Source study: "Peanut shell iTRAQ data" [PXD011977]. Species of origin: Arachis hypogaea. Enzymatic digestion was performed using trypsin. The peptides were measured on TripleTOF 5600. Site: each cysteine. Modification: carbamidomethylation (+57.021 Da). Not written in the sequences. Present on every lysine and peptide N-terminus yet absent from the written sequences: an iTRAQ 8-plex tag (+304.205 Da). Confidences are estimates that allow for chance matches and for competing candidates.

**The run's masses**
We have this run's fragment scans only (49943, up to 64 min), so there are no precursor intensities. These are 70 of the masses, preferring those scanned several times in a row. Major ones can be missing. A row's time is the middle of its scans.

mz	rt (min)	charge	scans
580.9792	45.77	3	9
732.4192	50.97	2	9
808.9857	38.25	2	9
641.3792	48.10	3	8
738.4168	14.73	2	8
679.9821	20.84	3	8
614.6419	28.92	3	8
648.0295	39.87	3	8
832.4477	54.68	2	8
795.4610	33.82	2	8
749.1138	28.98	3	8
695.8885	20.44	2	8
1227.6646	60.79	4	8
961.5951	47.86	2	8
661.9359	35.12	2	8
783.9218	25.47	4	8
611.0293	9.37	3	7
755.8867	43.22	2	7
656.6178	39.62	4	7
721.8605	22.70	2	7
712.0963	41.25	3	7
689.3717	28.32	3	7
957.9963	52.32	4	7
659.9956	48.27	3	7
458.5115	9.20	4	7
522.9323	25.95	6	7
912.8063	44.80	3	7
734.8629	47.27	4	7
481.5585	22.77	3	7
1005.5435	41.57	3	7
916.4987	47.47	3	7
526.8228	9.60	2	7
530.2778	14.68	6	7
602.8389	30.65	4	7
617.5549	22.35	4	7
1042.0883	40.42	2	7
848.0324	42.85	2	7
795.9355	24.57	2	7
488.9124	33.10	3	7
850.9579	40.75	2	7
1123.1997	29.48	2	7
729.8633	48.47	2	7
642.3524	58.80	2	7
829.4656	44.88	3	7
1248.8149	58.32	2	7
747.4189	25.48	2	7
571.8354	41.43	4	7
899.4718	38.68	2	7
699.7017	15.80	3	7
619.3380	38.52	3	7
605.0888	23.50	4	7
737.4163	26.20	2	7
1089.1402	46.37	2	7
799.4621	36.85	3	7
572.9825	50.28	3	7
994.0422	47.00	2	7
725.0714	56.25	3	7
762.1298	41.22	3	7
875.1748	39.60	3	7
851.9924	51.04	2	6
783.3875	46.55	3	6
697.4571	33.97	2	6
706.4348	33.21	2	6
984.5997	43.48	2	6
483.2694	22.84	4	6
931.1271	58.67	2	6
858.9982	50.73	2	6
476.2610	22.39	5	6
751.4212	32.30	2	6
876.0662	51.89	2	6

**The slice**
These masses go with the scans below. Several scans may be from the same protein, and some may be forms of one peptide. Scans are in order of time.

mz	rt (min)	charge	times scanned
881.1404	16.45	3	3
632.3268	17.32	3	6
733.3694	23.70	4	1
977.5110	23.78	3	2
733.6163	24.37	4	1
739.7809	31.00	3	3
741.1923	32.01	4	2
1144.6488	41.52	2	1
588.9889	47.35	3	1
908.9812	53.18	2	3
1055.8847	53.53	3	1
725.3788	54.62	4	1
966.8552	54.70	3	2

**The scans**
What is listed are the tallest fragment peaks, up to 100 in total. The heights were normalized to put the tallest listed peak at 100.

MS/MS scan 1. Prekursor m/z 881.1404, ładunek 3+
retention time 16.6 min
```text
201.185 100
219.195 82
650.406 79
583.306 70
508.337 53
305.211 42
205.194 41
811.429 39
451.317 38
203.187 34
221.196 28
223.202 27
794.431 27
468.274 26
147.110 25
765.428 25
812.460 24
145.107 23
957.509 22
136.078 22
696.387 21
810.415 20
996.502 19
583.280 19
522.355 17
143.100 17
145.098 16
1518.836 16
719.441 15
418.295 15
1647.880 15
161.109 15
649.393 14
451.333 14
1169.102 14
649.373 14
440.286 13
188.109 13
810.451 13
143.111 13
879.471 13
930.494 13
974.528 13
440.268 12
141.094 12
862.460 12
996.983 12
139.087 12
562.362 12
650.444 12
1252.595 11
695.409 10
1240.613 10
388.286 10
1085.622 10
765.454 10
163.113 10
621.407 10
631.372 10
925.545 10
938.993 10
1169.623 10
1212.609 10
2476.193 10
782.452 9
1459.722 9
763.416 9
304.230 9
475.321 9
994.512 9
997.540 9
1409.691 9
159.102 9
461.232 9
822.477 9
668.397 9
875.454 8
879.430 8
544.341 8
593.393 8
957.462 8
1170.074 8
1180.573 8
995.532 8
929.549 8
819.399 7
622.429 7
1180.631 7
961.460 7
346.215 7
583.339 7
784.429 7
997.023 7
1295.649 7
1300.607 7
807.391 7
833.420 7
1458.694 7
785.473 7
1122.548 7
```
Peptide candidates:
* YDLNFKEENNN[Deamidated]GAAK via the M+1 peak 0.90
Peak identities: 136.078 [Y immonium] | 305.211 [cleaved tag] | 440.286 [a1] | 451.317 [y1] | 468.274 [b1] | 522.355 [y2] | 583.306 [b2] | 593.393 [y3] | 650.406 [y4] | 668.397 [a3] | 695.409 [b6^2+] | 696.387 [b3] | 765.428 [y5] | 810.415 [b4] | 862.460 [y6-NH3] | 879.471 [y6] | 957.509 [b5] | 1122.548 [y8] | 1518.836 [b7] | 1647.880 [b8]

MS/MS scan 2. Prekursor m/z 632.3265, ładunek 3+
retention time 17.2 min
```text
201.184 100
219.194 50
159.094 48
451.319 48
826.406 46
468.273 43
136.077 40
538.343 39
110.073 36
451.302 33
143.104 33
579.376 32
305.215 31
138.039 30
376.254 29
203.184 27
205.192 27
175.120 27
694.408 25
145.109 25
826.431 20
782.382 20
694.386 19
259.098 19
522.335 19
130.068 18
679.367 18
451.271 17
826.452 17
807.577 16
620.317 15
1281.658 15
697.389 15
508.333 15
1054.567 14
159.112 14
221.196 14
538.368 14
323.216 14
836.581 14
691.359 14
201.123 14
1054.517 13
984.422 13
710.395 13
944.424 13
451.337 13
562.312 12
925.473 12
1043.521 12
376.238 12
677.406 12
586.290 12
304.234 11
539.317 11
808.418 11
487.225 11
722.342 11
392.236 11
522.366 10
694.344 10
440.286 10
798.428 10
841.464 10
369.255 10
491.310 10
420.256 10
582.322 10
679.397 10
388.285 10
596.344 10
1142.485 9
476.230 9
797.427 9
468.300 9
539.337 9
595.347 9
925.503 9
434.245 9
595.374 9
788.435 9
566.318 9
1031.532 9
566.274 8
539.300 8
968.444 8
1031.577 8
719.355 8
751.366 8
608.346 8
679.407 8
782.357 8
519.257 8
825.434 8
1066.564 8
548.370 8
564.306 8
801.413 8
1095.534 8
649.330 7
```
Peptide candidates:
* AADCFDLSDSGK via the M+1 peak 0.90
Peak identities: 376.254 [b1] | 451.319 [y1] | 491.310 [y2-NH3] | 508.333 [y2] | 562.312 [b3] | 595.374 [y3] | 694.344 [a4] | 710.395 [y4] | 722.342 [b4] | 797.427 [y5] | 798.428 [y5 13C] | 984.422 [b6]

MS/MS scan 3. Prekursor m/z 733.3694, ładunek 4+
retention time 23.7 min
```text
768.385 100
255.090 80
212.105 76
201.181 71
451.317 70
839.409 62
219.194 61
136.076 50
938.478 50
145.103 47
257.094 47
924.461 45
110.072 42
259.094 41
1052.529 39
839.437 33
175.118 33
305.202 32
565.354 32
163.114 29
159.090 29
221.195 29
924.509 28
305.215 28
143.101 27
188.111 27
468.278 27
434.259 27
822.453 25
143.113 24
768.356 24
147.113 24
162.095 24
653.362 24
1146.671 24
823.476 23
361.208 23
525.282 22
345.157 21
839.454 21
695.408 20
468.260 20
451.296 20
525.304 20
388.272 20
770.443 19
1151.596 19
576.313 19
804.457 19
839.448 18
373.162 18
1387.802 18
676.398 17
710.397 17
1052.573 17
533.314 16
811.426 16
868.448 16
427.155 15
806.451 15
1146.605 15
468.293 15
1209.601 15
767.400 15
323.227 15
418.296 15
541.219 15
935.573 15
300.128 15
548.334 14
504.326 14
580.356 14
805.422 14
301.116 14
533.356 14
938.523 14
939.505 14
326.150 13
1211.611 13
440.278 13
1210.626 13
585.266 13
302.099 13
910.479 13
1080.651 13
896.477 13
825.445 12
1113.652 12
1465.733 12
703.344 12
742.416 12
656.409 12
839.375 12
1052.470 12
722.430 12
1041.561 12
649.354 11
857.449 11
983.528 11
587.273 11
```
Peptide candidates:
* YGQDAVNVGDEGGFAPNIQENK 0.99
Peak identities: 136.076 [Y immonium] | 301.116 [int. GQD] | 302.099 [int. GDE] | 440.278 [a1] | 451.317 [y1] | 468.278 [b1] | 525.304 [b2] | 548.334 [y2-NH3] | 565.354 [y2] | 653.362 [b3] | 676.398 [y3-H2O] | 768.385 [b4] | 804.457 [y4-H2O] | 805.422 [y4-NH3] | 811.426 [a5] | 822.453 [y4] | 839.409 [b5] | 938.478 [b6] | 1052.529 [b7] | 1151.596 [b8] | 1465.733 [parent^2+]

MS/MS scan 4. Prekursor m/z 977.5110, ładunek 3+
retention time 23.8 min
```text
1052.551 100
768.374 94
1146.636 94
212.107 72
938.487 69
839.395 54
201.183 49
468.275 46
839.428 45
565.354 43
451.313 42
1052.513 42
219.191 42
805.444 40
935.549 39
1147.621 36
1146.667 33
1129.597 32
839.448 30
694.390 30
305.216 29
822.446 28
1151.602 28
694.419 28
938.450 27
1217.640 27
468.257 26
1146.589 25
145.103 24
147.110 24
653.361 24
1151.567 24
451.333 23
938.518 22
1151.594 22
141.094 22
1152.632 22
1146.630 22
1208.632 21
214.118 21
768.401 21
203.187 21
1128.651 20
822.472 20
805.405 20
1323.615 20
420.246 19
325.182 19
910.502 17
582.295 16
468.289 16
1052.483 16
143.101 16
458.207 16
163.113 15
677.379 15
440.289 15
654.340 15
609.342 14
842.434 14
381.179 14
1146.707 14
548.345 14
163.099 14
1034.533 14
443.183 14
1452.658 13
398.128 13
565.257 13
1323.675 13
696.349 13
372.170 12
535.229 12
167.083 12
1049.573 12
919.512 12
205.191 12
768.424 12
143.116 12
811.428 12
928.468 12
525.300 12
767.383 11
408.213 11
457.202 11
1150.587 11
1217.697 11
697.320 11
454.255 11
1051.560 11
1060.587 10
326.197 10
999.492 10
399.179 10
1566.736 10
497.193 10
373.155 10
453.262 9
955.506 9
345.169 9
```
The same neutral mass as scan 3, at another charge and at about the same time. The peaks in common include that scan's b4, b5, b6, b7, b8, y1, y2 and y4.
Peptide candidates:
* YGQDAVNVGDEGGFAPNIQENK 0.99
Peak identities: 305.216 [cleaved tag] | 440.289 [a1] | 451.313 [y1] | 468.275 [b1] | 525.300 [b2] | 548.345 [y2-NH3] | 565.354 [y2] | 609.342 [y8^2+] | 653.361 [b3] | 677.379 [y3-NH3] | 768.374 [b4] | 805.444 [y4-NH3] | 811.428 [a5] | 822.472 [y4] | 839.428 [b5] | 935.549 [y5] | 938.487 [b6] | 1034.533 [b7-H2O] | 1049.573 [y6] | 1052.513 [b7] | 1128.651 [y7-H2O] | 1129.597 [y7-NH3] | 1146.636 [y7] | 1151.602 [b8] | 1208.632 [b9] | 1217.697 [y8] | 1323.675 [b10] | 1566.736 [b13]

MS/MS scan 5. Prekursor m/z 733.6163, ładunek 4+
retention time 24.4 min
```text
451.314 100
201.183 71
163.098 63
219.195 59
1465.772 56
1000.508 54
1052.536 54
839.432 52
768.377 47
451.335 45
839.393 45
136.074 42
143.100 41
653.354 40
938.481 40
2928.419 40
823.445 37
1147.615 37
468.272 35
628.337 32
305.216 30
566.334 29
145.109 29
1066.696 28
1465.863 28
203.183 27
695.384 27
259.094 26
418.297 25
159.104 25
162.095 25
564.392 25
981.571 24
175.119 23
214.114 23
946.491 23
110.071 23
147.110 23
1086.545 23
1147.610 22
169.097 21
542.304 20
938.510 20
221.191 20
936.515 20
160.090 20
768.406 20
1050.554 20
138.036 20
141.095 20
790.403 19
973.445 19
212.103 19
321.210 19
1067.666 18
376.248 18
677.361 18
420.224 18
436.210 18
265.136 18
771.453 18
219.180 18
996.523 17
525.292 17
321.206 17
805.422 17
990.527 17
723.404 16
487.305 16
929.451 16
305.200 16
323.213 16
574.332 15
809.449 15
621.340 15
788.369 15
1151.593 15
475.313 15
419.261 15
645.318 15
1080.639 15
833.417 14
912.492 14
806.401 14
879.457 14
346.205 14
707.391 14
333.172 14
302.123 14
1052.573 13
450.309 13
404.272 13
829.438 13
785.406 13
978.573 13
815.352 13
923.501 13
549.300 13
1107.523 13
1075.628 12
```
Against scan 4, the neutral mass is about 0.92 Da heavier. Shared peaks include that scan's b1, b2, b3, b4, b6, b7, b8 and y1.
Peptide candidates:
* YGQDAVNVGDEGGFAPNIQEN[Deamidated]K 0.99
Peak identities: 136.074 [Y immonium] | 451.314 [y1] | 468.272 [b1] | 525.292 [b2] | 566.334 [y2] | 653.354 [b3] | 695.384 [y3] | 768.377 [b4] | 805.422 [y4-H2O] | 823.445 [y4] | 936.515 [y5] | 938.481 [b6] | 1050.554 [y6] | 1052.536 [b7] | 1147.615 [y7] | 1151.593 [b8]

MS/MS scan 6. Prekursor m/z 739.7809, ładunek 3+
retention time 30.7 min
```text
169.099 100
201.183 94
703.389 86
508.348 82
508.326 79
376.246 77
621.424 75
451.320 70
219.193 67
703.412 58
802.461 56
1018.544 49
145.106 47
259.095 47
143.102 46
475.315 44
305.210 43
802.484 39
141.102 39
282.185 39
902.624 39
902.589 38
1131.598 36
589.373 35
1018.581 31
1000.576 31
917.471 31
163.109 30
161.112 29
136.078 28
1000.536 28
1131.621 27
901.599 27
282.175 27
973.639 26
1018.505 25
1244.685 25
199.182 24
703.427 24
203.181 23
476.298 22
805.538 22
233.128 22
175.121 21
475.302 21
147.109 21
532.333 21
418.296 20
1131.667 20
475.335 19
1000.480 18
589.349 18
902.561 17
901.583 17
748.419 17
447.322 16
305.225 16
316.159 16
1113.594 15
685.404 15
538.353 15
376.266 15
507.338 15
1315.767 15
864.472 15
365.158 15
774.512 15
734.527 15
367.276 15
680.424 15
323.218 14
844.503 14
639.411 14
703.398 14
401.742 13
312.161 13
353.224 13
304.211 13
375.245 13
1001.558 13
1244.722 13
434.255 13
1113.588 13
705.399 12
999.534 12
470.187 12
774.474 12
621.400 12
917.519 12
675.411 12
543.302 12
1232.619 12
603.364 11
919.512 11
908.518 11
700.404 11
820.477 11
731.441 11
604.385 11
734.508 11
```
Peptide candidates:
* AVNNVN[Deamidated]TIIAPALIGK 0.95
Peak identities: 305.210 [cleaved tag] | 376.246 [b1] | 447.322 [a2] | 451.320 [y1] | 475.315 [b2] | 508.348 [y2] | 621.424 [y3] | 675.411 [a4] | 685.404 [b4-H2O] | 703.398 [b4] | 734.508 [y4] | 774.474 [a5] | 802.461 [b5] | 805.538 [y5] | 902.589 [y6] | 973.639 [y7] | 1000.536 [b7-H2O] | 1018.544 [b7] | 1131.621 [b8] | 1244.722 [b9] | 1315.767 [b10]

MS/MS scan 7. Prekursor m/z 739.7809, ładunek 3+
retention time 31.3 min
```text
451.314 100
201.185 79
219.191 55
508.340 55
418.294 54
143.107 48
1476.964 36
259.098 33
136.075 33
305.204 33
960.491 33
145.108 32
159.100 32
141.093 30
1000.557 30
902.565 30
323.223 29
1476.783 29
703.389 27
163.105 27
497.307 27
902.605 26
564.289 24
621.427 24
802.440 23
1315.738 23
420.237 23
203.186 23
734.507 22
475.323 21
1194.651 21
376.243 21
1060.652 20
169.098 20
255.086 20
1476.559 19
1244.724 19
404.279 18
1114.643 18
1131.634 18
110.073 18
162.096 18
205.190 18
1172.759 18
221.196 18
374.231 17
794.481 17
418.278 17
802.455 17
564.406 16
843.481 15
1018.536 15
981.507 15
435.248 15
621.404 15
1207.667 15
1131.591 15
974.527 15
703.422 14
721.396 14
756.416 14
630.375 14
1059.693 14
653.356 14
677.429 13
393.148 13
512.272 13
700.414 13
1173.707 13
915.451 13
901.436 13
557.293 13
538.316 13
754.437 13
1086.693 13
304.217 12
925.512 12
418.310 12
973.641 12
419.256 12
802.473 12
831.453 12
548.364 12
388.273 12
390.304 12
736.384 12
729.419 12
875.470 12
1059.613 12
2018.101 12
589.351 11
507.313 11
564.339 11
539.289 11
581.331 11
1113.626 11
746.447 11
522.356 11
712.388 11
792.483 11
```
Same precursor as scan 6. Recurring here: scan 6's b9, b10, y1, y2, y3, y4, y6 and y7.
Peptide candidates:
* AVNNVN[Deamidated]TIIAPALIGK 0.95
Peak identities: 376.243 [b1] | 451.314 [y1] | 475.323 [b2] | 508.340 [y2] | 589.351 [b3] | 621.427 [y3] | 734.507 [y4] | 802.473 [b5] | 902.605 [y6] | 973.641 [y7] | 1018.536 [b7] | 1113.626 [b8-H2O] | 1131.634 [b8] | 1244.724 [b9] | 1315.738 [b10]

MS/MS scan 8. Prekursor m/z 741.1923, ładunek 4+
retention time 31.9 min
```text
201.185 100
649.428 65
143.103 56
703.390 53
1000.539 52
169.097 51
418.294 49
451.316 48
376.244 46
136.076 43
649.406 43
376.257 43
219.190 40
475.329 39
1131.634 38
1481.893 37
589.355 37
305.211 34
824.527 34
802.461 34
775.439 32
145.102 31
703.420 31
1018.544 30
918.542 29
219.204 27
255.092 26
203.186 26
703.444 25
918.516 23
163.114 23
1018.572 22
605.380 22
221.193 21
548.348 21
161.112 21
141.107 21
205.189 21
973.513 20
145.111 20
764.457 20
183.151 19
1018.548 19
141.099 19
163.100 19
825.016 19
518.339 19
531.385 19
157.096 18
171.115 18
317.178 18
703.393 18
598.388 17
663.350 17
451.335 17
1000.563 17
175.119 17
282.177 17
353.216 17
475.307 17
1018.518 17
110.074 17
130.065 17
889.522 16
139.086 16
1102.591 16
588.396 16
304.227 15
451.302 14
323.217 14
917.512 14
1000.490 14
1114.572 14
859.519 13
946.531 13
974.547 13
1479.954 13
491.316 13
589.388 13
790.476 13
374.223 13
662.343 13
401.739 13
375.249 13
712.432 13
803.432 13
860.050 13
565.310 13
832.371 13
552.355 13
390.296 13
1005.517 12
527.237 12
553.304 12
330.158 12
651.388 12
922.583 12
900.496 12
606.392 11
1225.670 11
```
Relative to scan 6, this peptide measures about 744.42 Da heavier. Recurring here: scan 6's b1, b4, b5 and y1.
Peptide candidates:
* AVNNVNTIIAPALIGKDPTK 0.99
Peak identities: 305.211 [cleaved tag] | 376.244 [b1] | 451.316 [y1] | 552.355 [y2] | 589.355 [b3] | 649.428 [y3] | 703.393 [b4] | 764.457 [y4] | 802.461 [b5] | 824.527 [y10^2+] | 860.050 [y11^2+] | 1000.539 [b7-NH3] | 1479.954 [y8]

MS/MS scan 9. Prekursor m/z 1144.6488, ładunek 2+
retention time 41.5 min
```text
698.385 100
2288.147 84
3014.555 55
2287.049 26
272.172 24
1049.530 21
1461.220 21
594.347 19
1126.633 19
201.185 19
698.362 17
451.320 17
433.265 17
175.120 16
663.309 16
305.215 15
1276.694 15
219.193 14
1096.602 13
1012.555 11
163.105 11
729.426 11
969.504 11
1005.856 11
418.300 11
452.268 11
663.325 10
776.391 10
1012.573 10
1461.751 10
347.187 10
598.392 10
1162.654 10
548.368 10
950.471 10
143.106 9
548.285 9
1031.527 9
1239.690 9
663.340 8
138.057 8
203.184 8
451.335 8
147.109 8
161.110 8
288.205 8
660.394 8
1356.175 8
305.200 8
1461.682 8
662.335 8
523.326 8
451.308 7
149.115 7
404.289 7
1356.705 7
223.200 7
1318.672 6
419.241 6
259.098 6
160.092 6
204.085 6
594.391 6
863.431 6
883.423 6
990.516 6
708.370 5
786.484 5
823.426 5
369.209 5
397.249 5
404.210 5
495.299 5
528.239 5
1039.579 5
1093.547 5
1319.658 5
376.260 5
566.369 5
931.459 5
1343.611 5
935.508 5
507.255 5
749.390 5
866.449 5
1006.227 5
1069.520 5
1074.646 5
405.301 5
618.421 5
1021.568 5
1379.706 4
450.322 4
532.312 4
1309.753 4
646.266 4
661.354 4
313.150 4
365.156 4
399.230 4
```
Peptide candidates:
* QDDISSVLNPSVMFK 0.99
Peak identities: 433.265 [b1] | 451.320 [y1] | 598.392 [y2] | 663.325 [b3] | 729.426 [y3] | 863.431 [b5] | 950.471 [b6] | 1012.573 [y6] | 1031.527 [b7-H2O] | 1049.530 [b7] | 1126.633 [y7] | 1239.690 [y8] | 1276.694 [b9] | 1356.705 [b10-NH3]

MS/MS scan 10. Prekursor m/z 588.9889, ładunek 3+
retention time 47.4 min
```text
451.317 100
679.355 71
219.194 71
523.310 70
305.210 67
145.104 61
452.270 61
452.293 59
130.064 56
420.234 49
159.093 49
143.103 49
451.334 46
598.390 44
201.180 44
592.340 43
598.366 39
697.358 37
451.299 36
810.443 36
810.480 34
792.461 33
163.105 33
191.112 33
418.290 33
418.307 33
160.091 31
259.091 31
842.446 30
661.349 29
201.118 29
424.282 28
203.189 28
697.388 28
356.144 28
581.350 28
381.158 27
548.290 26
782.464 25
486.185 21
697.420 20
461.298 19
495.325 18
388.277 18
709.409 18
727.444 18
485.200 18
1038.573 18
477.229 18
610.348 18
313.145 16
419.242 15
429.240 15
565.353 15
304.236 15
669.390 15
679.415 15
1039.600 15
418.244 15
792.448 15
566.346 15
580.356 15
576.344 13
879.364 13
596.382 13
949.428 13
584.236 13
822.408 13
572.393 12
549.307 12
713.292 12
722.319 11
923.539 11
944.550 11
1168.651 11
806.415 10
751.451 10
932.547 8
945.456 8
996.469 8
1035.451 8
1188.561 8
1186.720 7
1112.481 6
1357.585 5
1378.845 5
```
Peptide candidates:
* FASSLLDEFK 0.99
Peak identities: 305.210 [cleaved tag] | 424.282 [a1] | 451.317 [y1] | 495.325 [a2] | 523.310 [b2] | 581.350 [y2-NH3] | 592.340 [b3-H2O] | 598.390 [y2] | 610.348 [b3] | 697.388 [b4] | 709.409 [y3-H2O] | 782.464 [a5] | 792.461 [b5-H2O] | 810.480 [b5] | 842.446 [y4] | 923.539 [b6] | 1038.573 [b7]

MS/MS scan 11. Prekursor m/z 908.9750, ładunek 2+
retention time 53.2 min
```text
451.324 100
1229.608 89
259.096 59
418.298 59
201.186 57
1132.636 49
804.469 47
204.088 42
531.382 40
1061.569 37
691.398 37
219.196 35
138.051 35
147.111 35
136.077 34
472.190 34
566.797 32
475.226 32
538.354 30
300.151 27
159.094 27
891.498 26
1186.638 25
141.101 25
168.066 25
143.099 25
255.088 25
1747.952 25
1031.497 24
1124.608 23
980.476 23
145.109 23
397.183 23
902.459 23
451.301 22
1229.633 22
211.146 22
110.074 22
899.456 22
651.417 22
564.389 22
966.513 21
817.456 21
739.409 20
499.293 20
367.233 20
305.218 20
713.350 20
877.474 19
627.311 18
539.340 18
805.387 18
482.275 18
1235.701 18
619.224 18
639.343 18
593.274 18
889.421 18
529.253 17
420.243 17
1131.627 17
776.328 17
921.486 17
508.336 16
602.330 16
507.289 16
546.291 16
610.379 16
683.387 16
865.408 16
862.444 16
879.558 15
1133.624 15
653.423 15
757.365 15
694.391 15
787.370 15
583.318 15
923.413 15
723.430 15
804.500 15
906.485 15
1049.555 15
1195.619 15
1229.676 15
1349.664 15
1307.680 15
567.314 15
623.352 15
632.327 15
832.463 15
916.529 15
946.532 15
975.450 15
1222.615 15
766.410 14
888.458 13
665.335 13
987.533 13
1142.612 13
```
Peptide candidates: no confident match

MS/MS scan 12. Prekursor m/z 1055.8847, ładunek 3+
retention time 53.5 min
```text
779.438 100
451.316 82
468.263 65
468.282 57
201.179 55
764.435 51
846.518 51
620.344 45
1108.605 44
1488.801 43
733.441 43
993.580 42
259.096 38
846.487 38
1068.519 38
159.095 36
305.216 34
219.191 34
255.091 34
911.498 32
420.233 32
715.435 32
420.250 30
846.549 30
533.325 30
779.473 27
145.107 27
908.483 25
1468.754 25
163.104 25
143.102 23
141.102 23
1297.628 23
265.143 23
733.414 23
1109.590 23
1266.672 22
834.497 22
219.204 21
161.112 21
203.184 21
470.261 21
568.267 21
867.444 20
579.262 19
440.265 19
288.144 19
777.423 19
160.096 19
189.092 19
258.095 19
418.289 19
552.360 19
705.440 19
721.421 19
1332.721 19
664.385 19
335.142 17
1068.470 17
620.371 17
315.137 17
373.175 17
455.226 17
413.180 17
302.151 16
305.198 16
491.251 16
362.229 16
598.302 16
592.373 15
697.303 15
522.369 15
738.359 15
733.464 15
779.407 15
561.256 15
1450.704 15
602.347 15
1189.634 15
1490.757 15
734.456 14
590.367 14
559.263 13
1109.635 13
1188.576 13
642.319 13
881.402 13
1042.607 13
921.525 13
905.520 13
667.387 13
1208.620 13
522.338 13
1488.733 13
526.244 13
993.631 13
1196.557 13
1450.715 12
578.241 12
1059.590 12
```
Peptide candidates:
* DLSLLFDTGSDLTWTQCEPCAK 0.99
Peak identities: 159.095 [W immonium] | 420.233 [b1] | 451.316 [y1] | 526.244 [y6-NH3^2+] | 533.325 [b2] | 602.347 [b3-H2O] | 620.344 [b3] | 705.440 [a4] | 715.435 [b4-H2O] | 733.441 [b4] | 779.438 [y4] | 846.518 [b5] | 908.483 [y5] | 993.580 [b6] | 1068.519 [y6] | 1108.605 [b7] | 1196.557 [y7] | 1266.672 [b9] | 1297.628 [y8] | 1450.715 [b11-H2O] | 1468.754 [b11]

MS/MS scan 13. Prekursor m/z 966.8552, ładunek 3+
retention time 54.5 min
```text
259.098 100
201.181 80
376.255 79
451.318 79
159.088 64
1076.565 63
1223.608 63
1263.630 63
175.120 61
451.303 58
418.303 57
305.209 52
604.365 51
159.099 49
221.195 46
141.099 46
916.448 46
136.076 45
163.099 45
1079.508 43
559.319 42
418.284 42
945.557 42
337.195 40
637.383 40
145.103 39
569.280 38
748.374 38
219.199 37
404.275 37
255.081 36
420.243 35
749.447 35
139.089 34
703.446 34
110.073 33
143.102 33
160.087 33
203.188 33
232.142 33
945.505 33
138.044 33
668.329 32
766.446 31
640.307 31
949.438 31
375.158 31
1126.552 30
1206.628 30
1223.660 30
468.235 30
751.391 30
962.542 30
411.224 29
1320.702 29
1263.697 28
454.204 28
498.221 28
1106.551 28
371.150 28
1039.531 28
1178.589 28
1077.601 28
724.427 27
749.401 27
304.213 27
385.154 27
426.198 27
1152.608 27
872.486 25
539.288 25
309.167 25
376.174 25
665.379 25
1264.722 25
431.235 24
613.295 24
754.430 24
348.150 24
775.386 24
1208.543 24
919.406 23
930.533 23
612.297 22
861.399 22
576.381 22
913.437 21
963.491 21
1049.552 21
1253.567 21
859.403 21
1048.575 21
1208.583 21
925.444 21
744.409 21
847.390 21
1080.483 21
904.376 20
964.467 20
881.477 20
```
Peptide candidates:
* LWVSASEEGWLLPSDAESWK 0.99
Peak identities: 305.209 [cleaved tag] | 418.303 [b1] | 451.318 [y1] | 576.381 [a2] | 604.365 [b2] | 703.446 [b3] | 724.427 [y3] | 930.533 [b6-H2O] | 1039.531 [y6] | 1077.601 [b7] | 1126.552 [y7] | 1206.628 [b8] | 1223.608 [y8] | 1263.630 [b9]

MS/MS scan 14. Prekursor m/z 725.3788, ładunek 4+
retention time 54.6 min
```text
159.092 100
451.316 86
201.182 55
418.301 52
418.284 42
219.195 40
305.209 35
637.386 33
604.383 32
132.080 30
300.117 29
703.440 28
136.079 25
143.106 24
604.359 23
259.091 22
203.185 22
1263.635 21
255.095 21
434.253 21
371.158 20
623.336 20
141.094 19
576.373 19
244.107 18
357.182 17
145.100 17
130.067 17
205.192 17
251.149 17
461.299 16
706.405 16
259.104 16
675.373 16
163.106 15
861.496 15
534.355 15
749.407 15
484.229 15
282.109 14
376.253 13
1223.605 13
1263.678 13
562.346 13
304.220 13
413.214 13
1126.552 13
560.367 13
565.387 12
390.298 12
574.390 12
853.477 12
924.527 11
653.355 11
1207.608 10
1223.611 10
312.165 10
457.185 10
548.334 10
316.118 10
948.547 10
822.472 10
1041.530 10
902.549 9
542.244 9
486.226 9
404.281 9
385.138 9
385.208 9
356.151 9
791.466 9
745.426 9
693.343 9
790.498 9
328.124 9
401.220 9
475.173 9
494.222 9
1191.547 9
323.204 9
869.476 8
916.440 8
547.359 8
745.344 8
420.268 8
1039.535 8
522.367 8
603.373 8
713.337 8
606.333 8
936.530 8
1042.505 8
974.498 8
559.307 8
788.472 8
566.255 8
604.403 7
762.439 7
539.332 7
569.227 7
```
The same neutral mass as scan 13, in a different charge state and at about the same time. Recurring here: scan 13's b1, b3, b9, y1, y6, y7 and y8.
Peptide candidates:
* LWVSASEEGWLLPSDAESWK 0.99
Peak identities: 159.092 [W immonium] | 282.109 [int. PSD-H2O] | 300.117 [int. PSD] | 371.158 [int. PSDA] | 390.298 [a1] | 418.301 [b1] | 451.316 [y1] | 576.373 [a2] | 604.383 [b2] | 637.386 [y2] | 703.440 [b3] | 853.477 [y4] | 924.527 [y5] | 948.547 [b6] | 1039.535 [y6] | 1126.552 [y7] | 1223.611 [y8] | 1263.635 [b9]

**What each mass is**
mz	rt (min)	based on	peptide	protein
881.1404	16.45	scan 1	YDLNFKEENNN[Deamidated]GAAK via the M+1 peak	phosphopyruvate hydratase (A0A445CQ67)
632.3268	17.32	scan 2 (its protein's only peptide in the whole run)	AADCFDLSDSGK via the M+1 peak	DUF7705 domain-containing protein (A0A445BLP2) (rests on one peptide)
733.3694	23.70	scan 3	YGQDAVNVGDEGGFAPNIQENK	phosphopyruvate hydratase (A0A445CQ67)
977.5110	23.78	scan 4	YGQDAVNVGDEGGFAPNIQENK	phosphopyruvate hydratase (A0A445CQ67)
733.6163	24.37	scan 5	YGQDAVNVGDEGGFAPNIQEN[Deamidated]K	phosphopyruvate hydratase (A0A445CQ67)
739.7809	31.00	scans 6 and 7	AVNNVN[Deamidated]TIIAPALIGK	phosphopyruvate hydratase (A0A445CQ67)
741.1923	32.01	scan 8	AVNNVNTIIAPALIGKDPTK	phosphopyruvate hydratase (A0A445CQ67)
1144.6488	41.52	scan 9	QDDISSVLNPSVMFK	Enhancer of mRNA-decapping protein 4 WD40 repeat region domain-containing protein (A0A445ANH3)
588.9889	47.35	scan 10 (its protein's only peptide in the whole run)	FASSLLDEFK	PUM-HD domain-containing protein (A0A444YCV7) (rests on one peptide)
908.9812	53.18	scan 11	unassigned	-
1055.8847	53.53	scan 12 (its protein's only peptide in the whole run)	DLSLLFDTGSDLTWTQCEPCAK	Peptidase A1 domain-containing protein (A0A445EWU3) (rests on one peptide)
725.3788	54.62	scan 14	LWVSASEEGWLLPSDAESWK	Enhancer of mRNA-decapping protein 4 WD40 repeat region domain-containing protein (A0A445ANH3)
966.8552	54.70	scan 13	LWVSASEEGWLLPSDAESWK	Enhancer of mRNA-decapping protein 4 WD40 repeat region domain-containing protein (A0A445ANH3)

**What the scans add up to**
- Scans 1, 3, 4, 5, 6, 7 and 8: 4 peptides of phosphopyruvate hydratase (Ahy_A06g027922, A0A445CQ67). These scans cover residues 66-85, 205-226 and 263-277 of its 444 residues.
- Scans 9, 13 and 14: 2 peptides of Enhancer of mRNA-decapping protein 4 WD40 repeat region domain-containing protein (Ahy_B01g051986, A0A445ANH3). These scans cover residues 455-474 and 734-748 of its 2560 residues.